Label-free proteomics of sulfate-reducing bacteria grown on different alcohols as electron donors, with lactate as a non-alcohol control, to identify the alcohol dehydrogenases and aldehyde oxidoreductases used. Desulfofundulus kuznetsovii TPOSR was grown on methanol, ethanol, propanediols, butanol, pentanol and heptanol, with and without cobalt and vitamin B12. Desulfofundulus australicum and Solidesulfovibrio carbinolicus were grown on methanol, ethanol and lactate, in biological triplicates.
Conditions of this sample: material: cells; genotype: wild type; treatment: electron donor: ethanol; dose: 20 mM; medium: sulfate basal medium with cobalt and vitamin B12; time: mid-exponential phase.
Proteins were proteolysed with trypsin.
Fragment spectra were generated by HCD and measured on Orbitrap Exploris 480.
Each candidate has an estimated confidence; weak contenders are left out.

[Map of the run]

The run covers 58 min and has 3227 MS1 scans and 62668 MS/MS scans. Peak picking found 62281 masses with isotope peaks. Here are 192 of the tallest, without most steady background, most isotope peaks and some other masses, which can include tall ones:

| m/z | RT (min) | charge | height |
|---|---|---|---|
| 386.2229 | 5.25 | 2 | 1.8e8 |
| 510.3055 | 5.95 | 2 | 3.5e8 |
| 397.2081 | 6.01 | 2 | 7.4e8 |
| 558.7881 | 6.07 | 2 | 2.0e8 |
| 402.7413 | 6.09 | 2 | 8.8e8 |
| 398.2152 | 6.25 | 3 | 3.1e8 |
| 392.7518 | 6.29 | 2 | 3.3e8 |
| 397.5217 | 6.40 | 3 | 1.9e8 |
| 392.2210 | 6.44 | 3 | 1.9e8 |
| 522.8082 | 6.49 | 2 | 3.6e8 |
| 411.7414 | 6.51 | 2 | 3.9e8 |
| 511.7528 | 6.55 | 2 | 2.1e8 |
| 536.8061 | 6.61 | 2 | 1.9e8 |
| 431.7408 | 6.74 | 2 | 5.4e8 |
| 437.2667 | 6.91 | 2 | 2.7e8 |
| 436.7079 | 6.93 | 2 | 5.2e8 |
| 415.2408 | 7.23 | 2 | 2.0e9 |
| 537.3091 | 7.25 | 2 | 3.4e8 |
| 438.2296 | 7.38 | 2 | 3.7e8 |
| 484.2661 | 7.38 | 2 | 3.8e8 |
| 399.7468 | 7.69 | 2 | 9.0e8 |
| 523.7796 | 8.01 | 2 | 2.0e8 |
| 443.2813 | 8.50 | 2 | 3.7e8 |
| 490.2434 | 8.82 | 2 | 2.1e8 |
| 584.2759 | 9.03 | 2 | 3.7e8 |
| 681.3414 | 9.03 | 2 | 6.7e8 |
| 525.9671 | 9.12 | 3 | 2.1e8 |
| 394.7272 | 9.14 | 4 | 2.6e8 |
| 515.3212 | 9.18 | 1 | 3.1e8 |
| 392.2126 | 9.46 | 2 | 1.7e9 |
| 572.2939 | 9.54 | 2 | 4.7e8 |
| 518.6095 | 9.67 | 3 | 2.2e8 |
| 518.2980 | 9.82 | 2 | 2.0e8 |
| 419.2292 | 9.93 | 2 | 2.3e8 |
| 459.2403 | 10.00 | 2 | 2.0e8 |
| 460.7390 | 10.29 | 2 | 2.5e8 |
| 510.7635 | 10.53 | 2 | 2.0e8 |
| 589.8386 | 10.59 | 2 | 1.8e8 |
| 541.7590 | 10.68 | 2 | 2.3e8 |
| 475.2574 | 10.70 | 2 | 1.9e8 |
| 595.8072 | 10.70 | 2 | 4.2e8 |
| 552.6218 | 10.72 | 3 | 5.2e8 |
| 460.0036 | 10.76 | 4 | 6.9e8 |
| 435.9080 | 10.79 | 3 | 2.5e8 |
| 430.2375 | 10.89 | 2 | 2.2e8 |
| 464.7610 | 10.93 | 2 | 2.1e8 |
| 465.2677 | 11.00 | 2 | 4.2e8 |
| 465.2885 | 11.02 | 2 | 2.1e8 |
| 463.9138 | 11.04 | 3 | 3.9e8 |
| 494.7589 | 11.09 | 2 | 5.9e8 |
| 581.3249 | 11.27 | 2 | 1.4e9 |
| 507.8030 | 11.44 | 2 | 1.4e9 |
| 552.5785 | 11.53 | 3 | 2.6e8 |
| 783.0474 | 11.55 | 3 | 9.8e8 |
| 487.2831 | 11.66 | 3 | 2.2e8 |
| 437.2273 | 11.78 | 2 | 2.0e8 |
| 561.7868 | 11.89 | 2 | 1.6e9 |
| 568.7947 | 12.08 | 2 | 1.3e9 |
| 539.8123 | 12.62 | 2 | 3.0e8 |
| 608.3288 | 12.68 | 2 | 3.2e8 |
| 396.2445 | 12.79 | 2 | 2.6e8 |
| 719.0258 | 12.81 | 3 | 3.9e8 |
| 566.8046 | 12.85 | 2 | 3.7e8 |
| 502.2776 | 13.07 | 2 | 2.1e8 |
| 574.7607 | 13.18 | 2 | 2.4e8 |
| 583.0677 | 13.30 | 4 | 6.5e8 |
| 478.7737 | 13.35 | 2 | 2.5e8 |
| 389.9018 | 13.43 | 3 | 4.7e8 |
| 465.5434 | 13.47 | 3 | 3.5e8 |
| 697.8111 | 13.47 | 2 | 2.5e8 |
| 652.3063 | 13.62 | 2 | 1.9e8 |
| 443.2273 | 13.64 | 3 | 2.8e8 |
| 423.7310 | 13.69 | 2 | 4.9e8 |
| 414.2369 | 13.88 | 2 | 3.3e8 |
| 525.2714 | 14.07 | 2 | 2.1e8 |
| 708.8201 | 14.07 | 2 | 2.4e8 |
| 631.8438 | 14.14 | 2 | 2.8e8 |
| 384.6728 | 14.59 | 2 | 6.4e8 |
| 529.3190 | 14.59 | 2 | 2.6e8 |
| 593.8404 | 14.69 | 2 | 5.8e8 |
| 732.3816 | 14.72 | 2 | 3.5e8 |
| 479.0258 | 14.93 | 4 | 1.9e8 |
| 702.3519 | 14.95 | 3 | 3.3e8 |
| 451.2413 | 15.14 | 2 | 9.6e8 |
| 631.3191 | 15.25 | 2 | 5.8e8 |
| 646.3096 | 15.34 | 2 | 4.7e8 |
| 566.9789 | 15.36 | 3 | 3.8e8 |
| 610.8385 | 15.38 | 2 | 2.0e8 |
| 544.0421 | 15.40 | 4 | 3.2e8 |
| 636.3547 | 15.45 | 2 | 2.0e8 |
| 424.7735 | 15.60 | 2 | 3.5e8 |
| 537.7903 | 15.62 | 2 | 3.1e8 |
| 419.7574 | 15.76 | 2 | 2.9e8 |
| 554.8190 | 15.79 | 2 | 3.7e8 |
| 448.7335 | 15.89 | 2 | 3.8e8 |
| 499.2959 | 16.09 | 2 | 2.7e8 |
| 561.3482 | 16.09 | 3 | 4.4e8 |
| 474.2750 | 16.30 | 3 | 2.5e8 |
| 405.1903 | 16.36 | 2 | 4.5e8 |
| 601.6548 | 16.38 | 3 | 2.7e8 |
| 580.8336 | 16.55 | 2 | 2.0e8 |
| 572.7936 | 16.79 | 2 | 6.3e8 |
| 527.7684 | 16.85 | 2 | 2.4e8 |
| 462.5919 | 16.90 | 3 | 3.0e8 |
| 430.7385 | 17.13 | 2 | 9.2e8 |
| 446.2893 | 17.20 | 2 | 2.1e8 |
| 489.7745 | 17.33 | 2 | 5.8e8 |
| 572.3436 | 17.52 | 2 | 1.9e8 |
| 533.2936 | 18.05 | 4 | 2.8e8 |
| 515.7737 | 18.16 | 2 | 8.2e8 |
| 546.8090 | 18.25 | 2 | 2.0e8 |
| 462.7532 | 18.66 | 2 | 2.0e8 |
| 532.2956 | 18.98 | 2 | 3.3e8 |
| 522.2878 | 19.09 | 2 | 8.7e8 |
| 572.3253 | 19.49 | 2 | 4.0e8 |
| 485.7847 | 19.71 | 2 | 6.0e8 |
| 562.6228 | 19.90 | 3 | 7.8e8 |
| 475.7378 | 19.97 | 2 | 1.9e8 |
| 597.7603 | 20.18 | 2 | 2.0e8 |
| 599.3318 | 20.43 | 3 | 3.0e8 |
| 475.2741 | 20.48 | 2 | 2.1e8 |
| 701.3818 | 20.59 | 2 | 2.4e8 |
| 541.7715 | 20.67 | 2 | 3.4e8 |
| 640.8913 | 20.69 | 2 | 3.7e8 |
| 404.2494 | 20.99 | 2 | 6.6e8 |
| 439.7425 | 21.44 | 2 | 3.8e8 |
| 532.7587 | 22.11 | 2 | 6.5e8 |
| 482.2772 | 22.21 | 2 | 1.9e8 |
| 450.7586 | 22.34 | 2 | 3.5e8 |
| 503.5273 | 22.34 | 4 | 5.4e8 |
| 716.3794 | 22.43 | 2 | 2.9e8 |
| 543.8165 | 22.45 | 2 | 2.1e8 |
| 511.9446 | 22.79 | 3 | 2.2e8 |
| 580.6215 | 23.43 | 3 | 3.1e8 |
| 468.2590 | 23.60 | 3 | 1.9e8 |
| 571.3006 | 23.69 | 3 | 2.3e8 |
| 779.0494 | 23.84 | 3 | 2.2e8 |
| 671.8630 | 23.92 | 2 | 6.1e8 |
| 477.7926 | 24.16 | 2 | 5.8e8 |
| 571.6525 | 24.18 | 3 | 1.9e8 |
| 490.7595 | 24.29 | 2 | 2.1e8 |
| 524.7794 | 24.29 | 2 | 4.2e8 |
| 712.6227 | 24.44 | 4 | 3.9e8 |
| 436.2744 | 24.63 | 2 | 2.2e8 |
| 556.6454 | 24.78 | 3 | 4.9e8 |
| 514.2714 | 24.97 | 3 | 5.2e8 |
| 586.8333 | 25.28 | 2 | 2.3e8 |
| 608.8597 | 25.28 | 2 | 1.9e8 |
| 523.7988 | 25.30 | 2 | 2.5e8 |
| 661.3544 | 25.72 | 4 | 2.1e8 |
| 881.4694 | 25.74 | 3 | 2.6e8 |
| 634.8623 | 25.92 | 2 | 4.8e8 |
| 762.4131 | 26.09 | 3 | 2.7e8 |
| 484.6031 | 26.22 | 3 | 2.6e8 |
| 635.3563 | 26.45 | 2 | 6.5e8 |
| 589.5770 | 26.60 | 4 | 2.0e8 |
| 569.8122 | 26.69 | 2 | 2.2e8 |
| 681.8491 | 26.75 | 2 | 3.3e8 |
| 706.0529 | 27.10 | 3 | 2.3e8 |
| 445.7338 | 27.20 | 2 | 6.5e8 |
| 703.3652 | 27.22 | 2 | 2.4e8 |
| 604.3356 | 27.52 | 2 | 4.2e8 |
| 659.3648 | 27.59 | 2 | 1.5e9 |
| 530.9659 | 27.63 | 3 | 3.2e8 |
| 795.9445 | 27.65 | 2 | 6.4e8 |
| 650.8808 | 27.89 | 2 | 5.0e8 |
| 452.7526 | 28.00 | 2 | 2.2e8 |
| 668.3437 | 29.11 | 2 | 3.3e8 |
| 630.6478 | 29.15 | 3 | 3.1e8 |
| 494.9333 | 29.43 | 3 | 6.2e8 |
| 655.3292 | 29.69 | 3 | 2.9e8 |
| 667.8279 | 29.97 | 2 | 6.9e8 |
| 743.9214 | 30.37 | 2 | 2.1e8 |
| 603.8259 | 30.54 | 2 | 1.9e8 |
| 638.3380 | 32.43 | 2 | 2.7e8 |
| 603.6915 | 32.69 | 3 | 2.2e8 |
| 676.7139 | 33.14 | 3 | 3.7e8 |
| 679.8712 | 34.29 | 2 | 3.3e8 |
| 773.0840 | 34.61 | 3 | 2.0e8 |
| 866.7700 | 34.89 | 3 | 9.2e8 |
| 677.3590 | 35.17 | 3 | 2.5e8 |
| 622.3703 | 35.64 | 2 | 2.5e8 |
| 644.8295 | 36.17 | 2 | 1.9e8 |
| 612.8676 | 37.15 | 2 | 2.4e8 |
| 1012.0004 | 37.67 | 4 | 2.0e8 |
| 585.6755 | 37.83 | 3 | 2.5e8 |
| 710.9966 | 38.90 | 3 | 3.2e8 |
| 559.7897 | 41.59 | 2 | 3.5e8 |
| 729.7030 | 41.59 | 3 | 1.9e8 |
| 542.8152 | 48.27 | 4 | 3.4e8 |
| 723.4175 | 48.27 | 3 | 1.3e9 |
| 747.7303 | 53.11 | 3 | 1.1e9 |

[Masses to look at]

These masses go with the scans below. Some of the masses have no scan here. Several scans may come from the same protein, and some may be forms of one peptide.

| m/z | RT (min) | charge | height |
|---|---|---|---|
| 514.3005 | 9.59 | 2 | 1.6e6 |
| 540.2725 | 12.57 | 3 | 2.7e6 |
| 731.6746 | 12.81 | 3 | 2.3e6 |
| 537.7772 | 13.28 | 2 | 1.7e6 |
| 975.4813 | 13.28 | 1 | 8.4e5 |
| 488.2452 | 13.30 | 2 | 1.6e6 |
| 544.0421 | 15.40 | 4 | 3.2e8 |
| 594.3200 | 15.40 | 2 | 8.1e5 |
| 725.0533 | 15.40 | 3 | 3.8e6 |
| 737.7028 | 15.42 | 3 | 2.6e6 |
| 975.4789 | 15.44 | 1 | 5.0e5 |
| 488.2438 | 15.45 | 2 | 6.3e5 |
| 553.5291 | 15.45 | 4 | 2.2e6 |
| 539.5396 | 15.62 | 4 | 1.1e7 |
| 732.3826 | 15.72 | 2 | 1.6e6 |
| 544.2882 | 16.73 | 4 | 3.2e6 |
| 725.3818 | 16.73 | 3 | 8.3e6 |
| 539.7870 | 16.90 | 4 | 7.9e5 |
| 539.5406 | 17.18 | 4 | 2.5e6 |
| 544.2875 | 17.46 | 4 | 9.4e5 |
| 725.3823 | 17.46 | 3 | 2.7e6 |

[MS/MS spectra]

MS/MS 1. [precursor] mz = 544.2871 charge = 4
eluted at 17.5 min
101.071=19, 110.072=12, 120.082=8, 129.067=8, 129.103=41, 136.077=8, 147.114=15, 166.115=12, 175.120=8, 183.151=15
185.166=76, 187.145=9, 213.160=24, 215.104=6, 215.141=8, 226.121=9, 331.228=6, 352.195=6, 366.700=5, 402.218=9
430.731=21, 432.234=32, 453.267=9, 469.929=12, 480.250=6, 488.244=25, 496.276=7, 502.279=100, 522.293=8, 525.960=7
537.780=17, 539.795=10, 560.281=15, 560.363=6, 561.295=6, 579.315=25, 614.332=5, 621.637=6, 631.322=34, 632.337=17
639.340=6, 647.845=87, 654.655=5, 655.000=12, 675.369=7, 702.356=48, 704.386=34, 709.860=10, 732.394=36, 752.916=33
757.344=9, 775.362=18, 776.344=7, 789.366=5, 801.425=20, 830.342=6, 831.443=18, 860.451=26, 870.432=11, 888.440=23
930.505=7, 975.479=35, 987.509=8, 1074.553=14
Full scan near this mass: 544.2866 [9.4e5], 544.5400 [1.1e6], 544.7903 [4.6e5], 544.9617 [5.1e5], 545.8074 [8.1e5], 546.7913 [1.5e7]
Suggested sequence: VIVDKEN[+0.9840]STIVDGAGDGDKIK, very likely
Protein: Chaperonin GroEL (groL, A0A4V0YRB5, Solidesulfovibrio carbinolicus)
Fragment ions:
129.103	y1-H2O
147.114	y1
185.166	a2
213.160	b2
366.700	y7++
402.218	y8++
430.731	y9++
488.244	y10++
537.780	y11++
539.795	precursor-H2O++++
621.637	y18+++
654.655	y19+++
675.369	y6
732.394	y7
860.451	y9
975.479	y10
987.509	b9
1074.553	y11

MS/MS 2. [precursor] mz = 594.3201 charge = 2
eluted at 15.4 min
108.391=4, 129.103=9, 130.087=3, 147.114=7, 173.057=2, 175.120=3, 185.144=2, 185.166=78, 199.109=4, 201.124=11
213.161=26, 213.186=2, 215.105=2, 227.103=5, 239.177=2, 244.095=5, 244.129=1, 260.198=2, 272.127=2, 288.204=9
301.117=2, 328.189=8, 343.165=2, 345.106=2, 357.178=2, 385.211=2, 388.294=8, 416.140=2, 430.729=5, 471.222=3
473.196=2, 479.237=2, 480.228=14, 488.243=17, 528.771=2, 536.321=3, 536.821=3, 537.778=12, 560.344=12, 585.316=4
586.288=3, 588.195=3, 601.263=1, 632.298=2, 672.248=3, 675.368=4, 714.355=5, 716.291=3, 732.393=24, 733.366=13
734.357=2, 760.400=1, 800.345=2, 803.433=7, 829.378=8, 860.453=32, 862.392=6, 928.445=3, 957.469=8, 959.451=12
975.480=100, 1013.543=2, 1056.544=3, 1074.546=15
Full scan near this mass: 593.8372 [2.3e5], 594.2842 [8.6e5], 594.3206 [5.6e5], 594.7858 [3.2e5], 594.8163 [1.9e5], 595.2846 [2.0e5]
Against scan 1, this peptide measures about 986.49 Da lighter. The peaks in common include scan 1's y6, y7, y9, y9++, y10, y10++, y11 and y11++.
Suggested sequence: IVDGAGDGDKIK, near certain
Protein: Chaperonin GroEL (groL, A0A4V0YRB5, Solidesulfovibrio carbinolicus)
Fragment ions:
129.103	y1-H2O
130.087	y1-NH3
147.114	y1
173.057	internal-DG
185.166	a2
213.161	b2
215.105	internal-VD
244.095	internal-DGA
244.129	internal-DK
260.198	y2
272.127	internal-VDG
301.117	internal-DGAG
328.189	b3
343.165	internal-VDGA
345.106	internal-GDGD
385.211	b4
388.294	y3
430.729	y9++
479.237	y10-H2O++
488.243	y10++
528.771	y11-H2O++
537.778	y11++
560.344	y5
585.316	precursor-H2O++
675.368	y6
732.393	y7
800.345	b9
803.433	y8
860.453	y9
928.445	b10
957.469	y10-H2O
975.480	y10
1056.544	y11-H2O
1074.546	y11

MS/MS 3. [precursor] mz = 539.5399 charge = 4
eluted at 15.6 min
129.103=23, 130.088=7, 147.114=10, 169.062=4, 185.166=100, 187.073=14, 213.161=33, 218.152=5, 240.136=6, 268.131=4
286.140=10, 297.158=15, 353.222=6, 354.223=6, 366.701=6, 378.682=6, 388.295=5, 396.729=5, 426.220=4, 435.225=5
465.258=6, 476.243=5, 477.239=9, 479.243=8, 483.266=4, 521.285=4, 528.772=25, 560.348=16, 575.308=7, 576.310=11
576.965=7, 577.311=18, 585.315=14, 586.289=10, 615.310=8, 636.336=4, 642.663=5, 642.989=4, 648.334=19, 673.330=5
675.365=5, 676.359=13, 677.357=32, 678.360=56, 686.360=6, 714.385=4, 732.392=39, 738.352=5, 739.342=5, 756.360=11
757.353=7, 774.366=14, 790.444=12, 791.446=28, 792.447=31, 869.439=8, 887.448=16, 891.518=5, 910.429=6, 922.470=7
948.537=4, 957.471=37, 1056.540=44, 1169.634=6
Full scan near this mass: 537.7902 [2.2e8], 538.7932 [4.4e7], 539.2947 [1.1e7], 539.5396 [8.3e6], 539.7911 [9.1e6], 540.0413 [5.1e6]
Compared with scan 1, the neutral mass is about 18.99 Da lighter. The peaks in common include that scan's b2, y1, y6, y7 and y7++. Moved by the same mass, divided by the ion's charge: that scan's y18+++ to 615.310, y19+++ to 648.334.
Suggested sequence: VIVDKENSTIVD[-18.0106]GAGDGDKIK, very likely
Protein: Chaperonin GroEL (groL, A0A4V0YRB5, Solidesulfovibrio carbinolicus)
Fragment ions:
129.103	y1-H2O
130.088	y1-NH3
147.114	y1
185.166	a2
213.161	b2
366.701	y7++
388.295	y3
479.243	y10++
528.772	y11++
560.348	y5
576.310	y12-H2O++
576.965	y17+++
585.315	y12++
615.310	y18+++
648.334	y19+++
675.365	y6
714.385	y7-H2O
732.392	y7
922.470	y18++
957.471	y10
1056.540	y11
1169.634	y12

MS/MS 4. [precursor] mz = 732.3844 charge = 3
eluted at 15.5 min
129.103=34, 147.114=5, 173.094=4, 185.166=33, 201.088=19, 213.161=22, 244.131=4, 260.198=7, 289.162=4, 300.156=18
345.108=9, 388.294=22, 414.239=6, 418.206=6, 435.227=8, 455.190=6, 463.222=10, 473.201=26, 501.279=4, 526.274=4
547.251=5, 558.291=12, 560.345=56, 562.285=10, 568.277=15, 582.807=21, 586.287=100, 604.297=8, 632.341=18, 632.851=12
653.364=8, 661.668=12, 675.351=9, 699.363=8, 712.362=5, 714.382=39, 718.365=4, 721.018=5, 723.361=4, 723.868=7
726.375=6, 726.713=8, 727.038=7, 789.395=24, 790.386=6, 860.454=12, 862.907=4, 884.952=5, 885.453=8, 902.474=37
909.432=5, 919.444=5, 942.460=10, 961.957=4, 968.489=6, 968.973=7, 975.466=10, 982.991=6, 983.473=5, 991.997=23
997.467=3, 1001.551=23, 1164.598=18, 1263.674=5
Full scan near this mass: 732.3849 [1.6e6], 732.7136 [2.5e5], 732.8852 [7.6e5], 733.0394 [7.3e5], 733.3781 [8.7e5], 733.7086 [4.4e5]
Suggested sequence: VIVDKENSTIVDGAGDGDKIK and a sodium ion in place of a proton (+21.982 Da), position not fixed by the fragments, toss-up
Protein: Chaperonin GroEL (groL, A0A4V0YRB5, Solidesulfovibrio carbinolicus), if the peptide is right
Fragment ions:
129.103	y1-H2O
147.114	y1
185.166	a2
213.161	b2
260.198	y2
345.108	internal-GDGD
388.294	y3
414.239	internal-GDKI
560.345	y5
661.668	y19+++
699.363	y20+++
714.382	y7-H2O
723.361	b14-H2O++
723.868	b14-NH3++
726.375	precursor-H2O+++
726.713	precursor-NH3+++
860.454	y9
884.952	y17++
885.453	y17++ 13C
942.460	y18++
968.489	b19++
975.466	y10
982.991	y19-H2O++
983.473	y19-NH3++
991.997	y19++

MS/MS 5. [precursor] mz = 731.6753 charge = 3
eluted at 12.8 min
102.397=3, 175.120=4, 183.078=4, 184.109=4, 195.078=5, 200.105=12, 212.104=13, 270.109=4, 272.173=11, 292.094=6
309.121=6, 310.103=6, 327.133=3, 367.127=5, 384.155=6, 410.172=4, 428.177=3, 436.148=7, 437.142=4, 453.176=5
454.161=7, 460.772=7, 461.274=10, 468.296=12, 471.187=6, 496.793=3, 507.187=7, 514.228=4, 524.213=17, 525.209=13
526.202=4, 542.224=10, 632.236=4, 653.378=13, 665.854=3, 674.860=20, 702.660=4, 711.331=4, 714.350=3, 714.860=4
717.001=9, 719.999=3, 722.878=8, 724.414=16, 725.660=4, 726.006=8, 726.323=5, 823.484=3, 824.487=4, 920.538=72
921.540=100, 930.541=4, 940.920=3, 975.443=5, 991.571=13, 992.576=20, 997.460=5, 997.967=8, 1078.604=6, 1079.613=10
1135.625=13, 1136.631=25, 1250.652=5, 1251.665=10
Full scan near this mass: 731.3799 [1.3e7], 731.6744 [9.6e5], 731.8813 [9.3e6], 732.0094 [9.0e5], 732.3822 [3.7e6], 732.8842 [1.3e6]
Suggested sequence: AQIEETTSSYDKEKLQER with a calcium ion in place of two protons (+37.947 Da); the site is not settled, toss-up
Protein: Chaperonin GroEL (groL, A0A4V0YRB5, Solidesulfovibrio carbinolicus), if the peptide is right
Fragment ions:
175.120	y1
183.078	b2-NH3
200.105	b2
930.541	y7
940.920	y15++
997.460	y16++
997.967	y16++ 13C

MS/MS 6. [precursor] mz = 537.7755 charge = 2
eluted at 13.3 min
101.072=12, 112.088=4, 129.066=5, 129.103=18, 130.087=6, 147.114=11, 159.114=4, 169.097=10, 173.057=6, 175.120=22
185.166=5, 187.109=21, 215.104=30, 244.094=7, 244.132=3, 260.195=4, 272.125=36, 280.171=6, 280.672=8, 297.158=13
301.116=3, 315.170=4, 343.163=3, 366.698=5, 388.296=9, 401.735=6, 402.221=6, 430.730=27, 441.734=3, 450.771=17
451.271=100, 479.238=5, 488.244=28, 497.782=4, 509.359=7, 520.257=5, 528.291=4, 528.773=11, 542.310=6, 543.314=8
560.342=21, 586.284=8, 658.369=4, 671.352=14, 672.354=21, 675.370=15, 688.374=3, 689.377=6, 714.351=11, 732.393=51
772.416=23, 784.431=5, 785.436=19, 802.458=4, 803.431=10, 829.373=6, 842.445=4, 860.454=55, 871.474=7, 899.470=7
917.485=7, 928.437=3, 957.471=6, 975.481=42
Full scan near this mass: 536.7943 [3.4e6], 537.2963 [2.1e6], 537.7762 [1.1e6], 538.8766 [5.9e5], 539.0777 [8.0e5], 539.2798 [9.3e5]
Relative to scan 2, this peptide measures about 113.09 Da lighter. Recurring here: that scan's y5, y6, y7, y8, y9, y9++, y10 and y10++. Shifted by that mass: scan 2's b3 to 215.104 (b2 here), b4 to 272.125 (b3 here).
Suggested sequence: VDGAGDGDKIK, near certain
Protein: Chaperonin GroEL (groL, A0A4V0YRB5, Solidesulfovibrio carbinolicus)
Fragment ions:
101.072	internal-GA-CO
129.066	internal-GA
129.103	y1-H2O
130.087	y1-NH3
147.114	y1
173.057	internal-DG
187.109	a2
215.104	b2
244.094	internal-DGA
244.132	a3
260.195	y2
272.125	b3
280.672	y5++
301.116	internal-DGAG
315.170	a4
343.163	b4
366.698	y7++
388.296	y3
402.221	y8++
430.730	y9++
479.238	y10-H2O++
488.244	y10++
528.773	precursor-H2O++
543.314	y5-NH3
560.342	y5
675.370	y6
732.393	y7
803.431	y8
842.445	y9-H2O
860.454	y9
928.437	b10
957.471	y10-H2O
975.481	y10

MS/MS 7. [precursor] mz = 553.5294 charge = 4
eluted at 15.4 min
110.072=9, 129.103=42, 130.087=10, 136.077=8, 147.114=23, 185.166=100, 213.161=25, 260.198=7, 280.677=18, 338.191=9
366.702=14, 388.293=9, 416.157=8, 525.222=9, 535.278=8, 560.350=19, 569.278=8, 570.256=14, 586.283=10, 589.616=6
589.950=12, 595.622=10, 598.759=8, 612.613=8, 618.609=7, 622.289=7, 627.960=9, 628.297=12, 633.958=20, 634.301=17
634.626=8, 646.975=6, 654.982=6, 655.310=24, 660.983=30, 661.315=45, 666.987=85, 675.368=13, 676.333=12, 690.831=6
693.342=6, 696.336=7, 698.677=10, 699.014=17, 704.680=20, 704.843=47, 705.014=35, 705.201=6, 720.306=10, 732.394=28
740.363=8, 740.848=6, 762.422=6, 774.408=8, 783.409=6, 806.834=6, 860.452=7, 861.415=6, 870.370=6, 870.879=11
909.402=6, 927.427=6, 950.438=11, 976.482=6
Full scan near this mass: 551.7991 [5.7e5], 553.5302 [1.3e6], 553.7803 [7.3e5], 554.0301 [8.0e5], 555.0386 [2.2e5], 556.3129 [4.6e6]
Against scan 1, this peptide measures about 36.97 Da heavier. Shared peaks include that scan's b2, y1, y6, y7, y7++ and y9. Shifted by that mass, divided by the ion's charge: scan 1's y18+++ to 633.958, y19+++ to 666.987.
Suggested sequence: VIVDKENSTIVDGAGDGDKIK with a calcium ion in place of two protons (+37.947 Da) (unlocalised), very likely
Protein: Chaperonin GroEL (groL, A0A4V0YRB5, Solidesulfovibrio carbinolicus)
Fragment ions:
129.103	y1-H2O
130.087	y1-NH3
147.114	y1
185.166	a2
213.161	b2
260.198	y2
280.677	y5++
338.191	y6++
366.702	y7++
388.293	y3
560.350	y5
569.278	b10++
633.958	y18+++
666.987	y19+++
675.368	y6
676.333	b12++
696.336	b13-NH3++
704.680	y20+++
704.843	b13++
705.014	y20+++ 13C
732.394	y7
740.363	b14++
860.452	y9
950.438	y18++

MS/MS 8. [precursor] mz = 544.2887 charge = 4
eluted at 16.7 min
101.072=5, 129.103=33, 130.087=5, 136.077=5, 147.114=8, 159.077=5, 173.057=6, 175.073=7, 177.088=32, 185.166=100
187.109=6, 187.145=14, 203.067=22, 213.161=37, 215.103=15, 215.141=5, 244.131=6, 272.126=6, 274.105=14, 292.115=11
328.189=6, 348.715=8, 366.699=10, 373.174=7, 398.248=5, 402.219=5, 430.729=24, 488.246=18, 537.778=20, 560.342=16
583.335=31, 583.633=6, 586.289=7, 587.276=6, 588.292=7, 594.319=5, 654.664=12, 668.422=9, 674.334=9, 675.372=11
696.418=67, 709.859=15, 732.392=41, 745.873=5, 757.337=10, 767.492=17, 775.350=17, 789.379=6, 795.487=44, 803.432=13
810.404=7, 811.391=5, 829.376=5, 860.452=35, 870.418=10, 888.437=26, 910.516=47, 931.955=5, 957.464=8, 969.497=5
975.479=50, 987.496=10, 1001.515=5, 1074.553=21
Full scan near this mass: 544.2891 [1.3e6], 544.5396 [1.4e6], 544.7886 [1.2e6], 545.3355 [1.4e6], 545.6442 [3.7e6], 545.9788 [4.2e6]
The same precursor as scan 1. The peaks in common include that scan's y8++, y9, y9++, y10, y10++, y11, y11++ and y19+++.
Suggested sequence: VIVDKEN[+0.9840]STIVDGAGDGDKIK, very likely
Protein: Chaperonin GroEL (groL, A0A4V0YRB5, Solidesulfovibrio carbinolicus)
Fragment ions:
129.103	y1-H2O
130.087	y1-NH3
147.114	y1
173.057	internal-DG
175.073	internal-N[+0.9840]S-CO
185.166	a2
187.109	internal-VD-CO
187.145	internal-TI-CO
203.067	internal-N[+0.9840]S
213.161	b2
215.103	internal-VD
215.141	internal-TI
244.131	internal-DK
272.126	internal-VDG
328.189	internal-IVD
366.699	y7++
373.174	internal-DKE
402.219	y8++
430.729	y9++
488.246	y10++
537.778	y11++
560.342	y5
594.319	y12++
654.664	y19+++
675.372	y6
732.392	y7
745.873	y15++
803.432	y8
860.452	y9
931.955	y18++
957.464	y10-H2O
969.497	b9-H2O
975.479	y10
987.496	b9
1074.553	y11

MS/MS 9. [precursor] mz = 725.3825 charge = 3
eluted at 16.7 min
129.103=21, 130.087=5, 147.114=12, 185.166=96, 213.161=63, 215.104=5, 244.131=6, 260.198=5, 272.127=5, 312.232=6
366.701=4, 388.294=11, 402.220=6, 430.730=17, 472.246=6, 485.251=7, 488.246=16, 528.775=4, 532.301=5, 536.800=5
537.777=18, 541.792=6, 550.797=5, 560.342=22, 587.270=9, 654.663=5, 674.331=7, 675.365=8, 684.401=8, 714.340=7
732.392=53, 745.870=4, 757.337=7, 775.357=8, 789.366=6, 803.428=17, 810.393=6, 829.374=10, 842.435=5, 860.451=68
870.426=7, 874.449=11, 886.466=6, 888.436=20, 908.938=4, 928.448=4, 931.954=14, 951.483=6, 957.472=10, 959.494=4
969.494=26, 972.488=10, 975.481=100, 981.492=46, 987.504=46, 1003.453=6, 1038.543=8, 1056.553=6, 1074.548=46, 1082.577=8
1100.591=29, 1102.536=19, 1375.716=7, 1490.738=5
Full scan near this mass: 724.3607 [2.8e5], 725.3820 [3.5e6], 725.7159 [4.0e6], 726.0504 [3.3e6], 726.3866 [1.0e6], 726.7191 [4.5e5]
Same neutral mass as scan 8, at another charge and at about the same time. The peaks in common include scan 8's y9++, y10, y10++, y11, y11++, y15++, y18++ and y19+++.
Suggested sequence: VIVDKEN[+0.9840]STIVDGAGDGDKIK, near certain
Protein: Chaperonin GroEL (groL, A0A4V0YRB5, Solidesulfovibrio carbinolicus)
Fragment ions:
129.103	y1-H2O
130.087	y1-NH3
147.114	y1
185.166	a2
213.161	b2
215.104	internal-VD
244.131	internal-DK
260.198	y2
272.127	internal-VDG
312.232	b3
366.701	y7++
388.294	y3
402.220	y8++
430.730	y9++
472.246	internal-VDKE
485.251	b9-H2O++
488.246	y10++
528.775	y11-H2O++
537.777	y11++
541.792	b10-H2O++
550.797	b10++
560.342	y5
654.663	y19+++
675.365	y6
684.401	b6
732.392	y7
745.870	y15++
803.428	y8
810.393	y16++
842.435	y9-H2O
860.451	y9
874.449	y17++
886.466	b8
931.954	y18++
957.472	y10-H2O
969.494	b9-H2O
972.488	y19-H2O++
975.481	y10
981.492	y19++
987.504	b9
1074.548	y11
1082.577	b10-H2O
1100.591	b10
1375.716	y14
1490.738	y15

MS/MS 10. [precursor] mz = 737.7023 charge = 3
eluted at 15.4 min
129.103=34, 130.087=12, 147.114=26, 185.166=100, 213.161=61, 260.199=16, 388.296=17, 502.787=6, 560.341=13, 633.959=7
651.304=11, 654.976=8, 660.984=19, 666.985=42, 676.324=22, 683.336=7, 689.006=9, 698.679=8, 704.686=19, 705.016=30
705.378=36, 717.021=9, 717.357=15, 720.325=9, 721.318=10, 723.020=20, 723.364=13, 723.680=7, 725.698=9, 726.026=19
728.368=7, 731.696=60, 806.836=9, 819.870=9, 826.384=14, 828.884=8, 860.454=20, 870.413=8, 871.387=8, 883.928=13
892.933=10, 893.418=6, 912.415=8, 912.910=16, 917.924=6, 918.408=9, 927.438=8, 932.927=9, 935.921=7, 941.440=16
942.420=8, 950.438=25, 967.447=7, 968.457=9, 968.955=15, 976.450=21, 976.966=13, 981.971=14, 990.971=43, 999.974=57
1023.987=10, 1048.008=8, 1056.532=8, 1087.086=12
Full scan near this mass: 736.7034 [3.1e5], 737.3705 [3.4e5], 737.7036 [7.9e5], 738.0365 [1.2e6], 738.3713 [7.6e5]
Suggested sequence: VIVDKENSTIVDGAGDGDKIK + a calcium ion in place of two protons (+37.947 Da) (site open), toss-up
Protein: Chaperonin GroEL (groL, A0A4V0YRB5, Solidesulfovibrio carbinolicus), if the peptide is right
Fragment ions:
129.103	y1-H2O
130.087	y1-NH3
147.114	y1
185.166	a2
213.161	b2
260.199	y2
388.296	y3
560.341	y5
633.959	y18+++
666.985	y19+++
676.324	b12++
704.686	y20+++
705.016	y20+++ 13C
731.696	precursor-H2O+++
819.870	y16-H2O++
826.384	b16++
828.884	y16++
860.454	y9
883.928	y17-H2O++
892.933	y17++
912.415	b18++
912.910	b18++ 13C
941.440	y18-H2O++
950.438	y18++
967.447	b19-H2O++
976.450	b19++
990.971	y19-H2O++
999.974	y19++
1023.987	b20-H2O++
1048.008	y20-NH3++
1056.532	y11-H2O

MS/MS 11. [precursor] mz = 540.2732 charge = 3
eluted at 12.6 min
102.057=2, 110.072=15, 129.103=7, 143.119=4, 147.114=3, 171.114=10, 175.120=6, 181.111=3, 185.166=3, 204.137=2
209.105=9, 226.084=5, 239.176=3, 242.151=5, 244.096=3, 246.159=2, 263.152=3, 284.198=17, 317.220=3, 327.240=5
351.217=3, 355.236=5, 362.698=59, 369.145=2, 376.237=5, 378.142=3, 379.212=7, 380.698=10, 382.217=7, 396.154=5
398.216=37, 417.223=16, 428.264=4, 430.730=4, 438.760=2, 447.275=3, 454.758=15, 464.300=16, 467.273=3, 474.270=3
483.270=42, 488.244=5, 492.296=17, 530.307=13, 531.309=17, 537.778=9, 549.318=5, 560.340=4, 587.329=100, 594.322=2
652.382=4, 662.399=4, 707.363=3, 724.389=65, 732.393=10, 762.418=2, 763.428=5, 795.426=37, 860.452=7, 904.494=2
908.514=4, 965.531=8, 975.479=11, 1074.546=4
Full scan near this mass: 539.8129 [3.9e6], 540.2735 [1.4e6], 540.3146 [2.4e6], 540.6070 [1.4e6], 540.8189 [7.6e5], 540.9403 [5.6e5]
Relative to scan 2, this peptide measures about 431.17 Da heavier. Recurring here: that scan's y5, y7, y9, y9++, y10, y10++, y11 and y11++.
Suggested sequence: ENSTIVDGAGDGDKIK, very likely
Protein: Chaperonin GroEL (groL, A0A4V0YRB5, Solidesulfovibrio carbinolicus)
Fragment ions:
102.057	a1
129.103	y1-H2O
147.114	y1
226.084	b2-H2O
244.096	b2
430.730	y9++
488.244	y10++
537.778	y11++
560.340	y5
594.322	y12++
732.393	y7
860.452	y9
975.479	y10
1074.546	y11
Likely interfering peptide: IGIAHGLGNAR (2+), giving b2 171.114, y1 175.120, y2 246.159, b3 284.198, b4 355.236, y4 417.223, b5 492.296, y5 530.307, b6 549.318, y6 587.329, b7 662.399, y7 724.389, y8 795.426, y9 908.514, y10 965.531

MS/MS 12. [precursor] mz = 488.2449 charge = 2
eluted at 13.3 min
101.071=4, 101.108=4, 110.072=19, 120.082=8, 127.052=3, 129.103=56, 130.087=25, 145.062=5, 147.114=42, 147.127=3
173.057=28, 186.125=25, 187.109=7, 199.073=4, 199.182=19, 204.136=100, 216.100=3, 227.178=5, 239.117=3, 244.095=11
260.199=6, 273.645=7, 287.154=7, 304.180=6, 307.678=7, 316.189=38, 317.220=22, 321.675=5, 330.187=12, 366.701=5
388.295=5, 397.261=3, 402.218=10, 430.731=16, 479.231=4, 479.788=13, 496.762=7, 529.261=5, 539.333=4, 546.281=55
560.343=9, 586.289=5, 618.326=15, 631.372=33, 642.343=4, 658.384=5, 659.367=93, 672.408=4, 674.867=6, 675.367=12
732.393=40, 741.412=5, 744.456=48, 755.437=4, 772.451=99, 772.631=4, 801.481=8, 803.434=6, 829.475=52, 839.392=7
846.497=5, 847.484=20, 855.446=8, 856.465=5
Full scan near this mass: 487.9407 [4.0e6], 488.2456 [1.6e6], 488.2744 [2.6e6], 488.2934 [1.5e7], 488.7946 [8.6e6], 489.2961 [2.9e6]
Compared with scan 6, this peptide measures about 99.06 Da lighter. The two peak together, so the shorter may have broken off the longer in the ion source. Shared peaks include scan 6's y3, y5, y6, y7, y7++, y8, y8++ and y9++. Shifted by that mass: that scan's b4 to 244.095 (b3 here).
Suggested sequence: DGAGDGDKIK, near certain
Protein: Chaperonin GroEL (groL, A0A4V0YRB5, Solidesulfovibrio carbinolicus)
Fragment ions:
101.108	K immonium
129.103	y1-H2O
130.087	y1-NH3
145.062	a2
147.114	y1
173.057	b2
216.100	a3
244.095	b3
260.199	y2
366.701	y7++
388.295	y3
402.218	y8++
430.731	y9++
560.343	y5
675.367	y6
732.393	y7
803.434	y8

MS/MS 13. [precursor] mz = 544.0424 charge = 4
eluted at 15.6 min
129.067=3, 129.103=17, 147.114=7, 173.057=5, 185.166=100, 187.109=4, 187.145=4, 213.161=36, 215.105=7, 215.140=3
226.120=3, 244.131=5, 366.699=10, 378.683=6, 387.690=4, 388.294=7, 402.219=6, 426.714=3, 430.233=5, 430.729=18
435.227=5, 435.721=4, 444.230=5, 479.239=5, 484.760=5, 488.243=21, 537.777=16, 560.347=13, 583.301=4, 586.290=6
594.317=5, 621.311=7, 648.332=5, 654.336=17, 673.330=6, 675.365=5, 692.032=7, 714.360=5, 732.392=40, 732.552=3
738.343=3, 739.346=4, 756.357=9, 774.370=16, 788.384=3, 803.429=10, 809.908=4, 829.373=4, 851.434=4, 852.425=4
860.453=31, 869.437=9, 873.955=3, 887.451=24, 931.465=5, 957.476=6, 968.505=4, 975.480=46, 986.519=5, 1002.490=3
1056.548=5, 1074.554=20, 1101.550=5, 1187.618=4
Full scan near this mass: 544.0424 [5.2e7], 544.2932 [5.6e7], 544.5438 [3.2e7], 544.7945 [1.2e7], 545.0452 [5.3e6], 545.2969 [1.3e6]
Relative to scan 1, the neutral mass is about 0.98 Da lighter. Shared peaks include that scan's y7++, y8++, y9, y9++, y10, y10++, y11 and y11++. Moved by the same mass, divided by the ion's charge: that scan's b9 to 986.519, y18+++ to 621.311, y19+++ to 654.336.
Suggested sequence: VIVDKENSTIVDGAGDGDKIK, near certain
Protein: Chaperonin GroEL (groL, A0A4V0YRB5, Solidesulfovibrio carbinolicus)
Fragment ions:
129.067	internal-GA
129.103	y1-H2O
147.114	y1
173.057	internal-DG
185.166	a2
187.109	internal-VD-CO
187.145	internal-TI-CO
213.161	b2
215.105	internal-VD
215.140	internal-TI
244.131	internal-DK
366.699	y7++
388.294	y3
402.219	y8++
430.233	y13+++
430.729	y9++
479.239	y10-H2O++
484.760	b9-H2O++
488.243	y10++
537.777	y11++
560.347	y5
594.317	y12++
621.311	y18+++
654.336	y19+++
675.365	y6
692.032	y20+++
732.392	y7
803.429	y8
809.908	y16++
860.453	y9
873.955	y17++
931.465	y18++
957.476	b19++
968.505	b9-H2O
975.480	y10
986.519	b9
1056.548	y11-H2O
1074.554	y11

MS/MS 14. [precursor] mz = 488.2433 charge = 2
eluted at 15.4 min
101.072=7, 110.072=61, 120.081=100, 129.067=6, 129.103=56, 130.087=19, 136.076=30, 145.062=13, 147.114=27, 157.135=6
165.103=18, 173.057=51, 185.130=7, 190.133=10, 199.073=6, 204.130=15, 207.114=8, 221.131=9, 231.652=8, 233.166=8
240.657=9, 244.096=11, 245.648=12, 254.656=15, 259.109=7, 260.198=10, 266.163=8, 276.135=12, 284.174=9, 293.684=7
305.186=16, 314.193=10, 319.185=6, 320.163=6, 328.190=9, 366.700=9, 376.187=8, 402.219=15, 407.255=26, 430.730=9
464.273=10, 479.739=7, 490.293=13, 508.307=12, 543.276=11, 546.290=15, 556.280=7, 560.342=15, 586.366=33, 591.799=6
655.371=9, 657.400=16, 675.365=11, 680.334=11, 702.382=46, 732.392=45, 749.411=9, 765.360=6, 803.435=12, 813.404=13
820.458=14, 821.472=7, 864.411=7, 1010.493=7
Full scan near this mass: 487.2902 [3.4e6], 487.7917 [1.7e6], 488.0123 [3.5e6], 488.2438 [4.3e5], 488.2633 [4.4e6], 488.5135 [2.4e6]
Same precursor as scan 12, but 2 min later. Shared peaks include that scan's y2, y5, y6, y7, y7++, y8, y8++ and y9++.
Suggested sequence: DGAGDGDKIK, near certain
Protein: Chaperonin GroEL (groL, A0A4V0YRB5, Solidesulfovibrio carbinolicus)
Fragment ions:
129.103	y1-H2O
130.087	y1-NH3
145.062	a2
147.114	y1
173.057	b2
244.096	b3
260.198	y2
366.700	y7++
402.219	y8++
430.730	y9++
560.342	y5
675.365	y6
732.392	y7
803.435	y8

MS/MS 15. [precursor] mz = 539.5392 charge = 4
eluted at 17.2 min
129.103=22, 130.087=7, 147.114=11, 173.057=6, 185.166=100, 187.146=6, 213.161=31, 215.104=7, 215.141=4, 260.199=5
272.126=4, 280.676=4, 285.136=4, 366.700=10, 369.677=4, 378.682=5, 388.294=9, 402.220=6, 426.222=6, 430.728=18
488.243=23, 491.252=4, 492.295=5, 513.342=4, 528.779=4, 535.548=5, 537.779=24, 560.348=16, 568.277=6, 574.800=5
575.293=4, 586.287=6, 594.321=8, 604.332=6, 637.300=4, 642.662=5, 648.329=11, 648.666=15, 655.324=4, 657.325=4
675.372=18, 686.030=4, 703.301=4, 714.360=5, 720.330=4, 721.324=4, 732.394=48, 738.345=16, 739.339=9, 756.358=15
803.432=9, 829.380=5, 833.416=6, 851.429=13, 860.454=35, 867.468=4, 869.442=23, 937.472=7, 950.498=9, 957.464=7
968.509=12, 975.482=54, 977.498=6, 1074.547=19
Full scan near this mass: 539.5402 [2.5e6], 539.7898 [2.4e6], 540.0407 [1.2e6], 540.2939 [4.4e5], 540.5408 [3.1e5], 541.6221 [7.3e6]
Suggested sequence: VIVDKENST[-18.0106]IVDGAGDGDKIK, long shot; VIVD[-18.0106]KENSTIVDGAGDGDKIK, long shot; VIVDKENS[-18.0106]TIVDGAGDGDKIK, long shot; VIVDKE[-18.0106]NSTIVDGAGDGDKIK, long shot
Same sequence; the site is what is uncertain.
Protein: Chaperonin GroEL (groL, A0A4V0YRB5, Solidesulfovibrio carbinolicus)
Fragment ions (best match):
129.103	y1-H2O
130.087	y1-NH3
147.114	y1
173.057	internal-DG
185.166	a2
213.161	b2
215.104	internal-VD
260.199	y2
272.126	internal-VDG
280.676	y5++
366.700	y7++
388.294	y3
402.220	y8++
430.728	y9++
488.243	y10++
491.252	y15+++
528.779	y11-H2O++
537.779	y11++
560.348	y5
594.321	y12++
648.329	y19+++
648.666	y19+++ 13C
675.372	y6
686.030	y20+++
732.394	y7
803.432	y8
860.454	y9
867.468	b8-H2O
950.498	b9-H2O
957.464	y10-H2O
968.509	b9
975.482	y10
1074.547	y11

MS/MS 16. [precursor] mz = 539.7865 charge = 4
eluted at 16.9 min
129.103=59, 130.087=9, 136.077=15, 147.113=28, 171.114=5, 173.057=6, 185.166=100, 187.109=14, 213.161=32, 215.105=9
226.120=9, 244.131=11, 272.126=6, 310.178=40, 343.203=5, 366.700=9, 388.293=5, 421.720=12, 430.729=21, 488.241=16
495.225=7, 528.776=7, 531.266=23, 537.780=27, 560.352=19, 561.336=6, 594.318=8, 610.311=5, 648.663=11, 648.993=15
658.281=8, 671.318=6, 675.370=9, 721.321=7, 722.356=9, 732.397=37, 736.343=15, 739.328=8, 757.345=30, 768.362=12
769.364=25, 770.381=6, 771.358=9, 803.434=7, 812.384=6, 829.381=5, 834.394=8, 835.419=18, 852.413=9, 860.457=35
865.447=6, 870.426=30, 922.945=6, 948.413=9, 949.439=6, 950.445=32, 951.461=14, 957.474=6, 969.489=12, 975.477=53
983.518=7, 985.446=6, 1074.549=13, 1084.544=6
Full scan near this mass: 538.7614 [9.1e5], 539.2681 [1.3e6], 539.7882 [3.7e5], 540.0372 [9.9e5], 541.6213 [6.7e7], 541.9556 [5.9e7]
Against scan 13, this peptide measures about 17.02 Da lighter. The peaks in common include scan 13's y8, y9, y9++, y10, y10++, y11, y11++ and y12++. Moved by the same mass, divided by the ion's charge: that scan's b9 to 969.489, y17++ to 865.447, y18++ to 922.945, y19+++ to 648.663.
Suggested sequence: VIVDKEN[-17.0265]STIVDGAGDGDKIK, likely
Protein: Chaperonin GroEL (groL, A0A4V0YRB5, Solidesulfovibrio carbinolicus), if the peptide is right
Fragment ions:
129.103	y1-H2O
130.087	y1-NH3
147.113	y1
173.057	internal-DG
185.166	a2
187.109	internal-VD-CO
213.161	b2
215.105	internal-VD
244.131	internal-DK
272.126	internal-VDG
366.700	y7++
388.293	y3
421.720	y9-H2O++
430.729	y9++
488.241	y10++
528.776	y11-H2O++
537.780	y11++
594.318	y12++
648.663	y19+++
648.993	y19+++ 13C
675.370	y6
732.397	y7
803.434	y8
860.457	y9
865.447	y17++
922.945	y18++
957.474	y10-H2O
969.489	b9
975.477	y10
1074.549	y11

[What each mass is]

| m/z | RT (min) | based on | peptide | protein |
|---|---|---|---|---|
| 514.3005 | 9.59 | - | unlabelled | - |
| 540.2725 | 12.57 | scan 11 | ENSTIVDGAGDGDKIK | groL |
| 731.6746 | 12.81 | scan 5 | AQIEETTSSYDKEKLQER, carrying a calcium ion in place of two protons (+37.947 Da) at an undetermined site (only a guess) | groL, if the peptide is right |
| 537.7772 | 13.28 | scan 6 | VDGAGDGDKIK | groL |
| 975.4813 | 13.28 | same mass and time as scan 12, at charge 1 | DGAGDGDKIK | groL |
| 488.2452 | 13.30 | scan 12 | DGAGDGDKIK | groL |
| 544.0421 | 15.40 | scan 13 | VIVDKENSTIVDGAGDGDKIK | groL |
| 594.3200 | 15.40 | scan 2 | IVDGAGDGDKIK | groL |
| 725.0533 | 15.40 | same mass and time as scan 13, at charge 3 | VIVDKENSTIVDGAGDGDKIK | groL |
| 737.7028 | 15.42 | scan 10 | VIVDKENSTIVDGAGDGDKIK + a calcium ion in place of two protons (+37.947 Da) (site open) (only a guess) | groL, if the peptide is right |
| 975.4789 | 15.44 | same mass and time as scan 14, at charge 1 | DGAGDGDKIK | groL |
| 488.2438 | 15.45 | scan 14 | DGAGDGDKIK | groL |
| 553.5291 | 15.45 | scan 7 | VIVDKENSTIVDGAGDGDKIK plus a calcium ion in place of two protons (+37.947 Da), site not determined | groL |
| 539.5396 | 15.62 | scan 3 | VIVDKENSTIVD[-18.0106]GAGDGDKIK | groL |
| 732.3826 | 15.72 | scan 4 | VIVDKENSTIVDGAGDGDKIK + a sodium ion in place of a proton (+21.982 Da) (site open) (only a guess) | groL, if the peptide is right |
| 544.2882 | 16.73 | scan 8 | VIVDKEN[+0.9840]STIVDGAGDGDKIK | groL |
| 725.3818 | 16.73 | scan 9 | VIVDKEN[+0.9840]STIVDGAGDGDKIK | groL |
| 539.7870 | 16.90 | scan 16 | VIVDKEN[-17.0265]STIVDGAGDGDKIK (uncertain) | groL, if the peptide is right |
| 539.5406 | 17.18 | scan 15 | VIVDKENST[-18.0106]IVDGAGDGDKIK (site uncertain) | groL |
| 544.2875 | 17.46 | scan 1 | VIVDKEN[+0.9840]STIVDGAGDGDKIK | groL |
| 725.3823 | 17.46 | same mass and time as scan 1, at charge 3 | VIVDKEN[+0.9840]STIVDGAGDGDKIK | groL |

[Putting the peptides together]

- Scans 1, 2, 3, 6, 7, 8, 9, 11, 12, 13, 14 and 15: 5 peptides of Chaperonin GroEL (groL, A0A4V0YRB5, Solidesulfovibrio carbinolicus). These scans cover residues 323-343 of its 546 residues. Scans 4, 5, 10 and 16 may belong here too.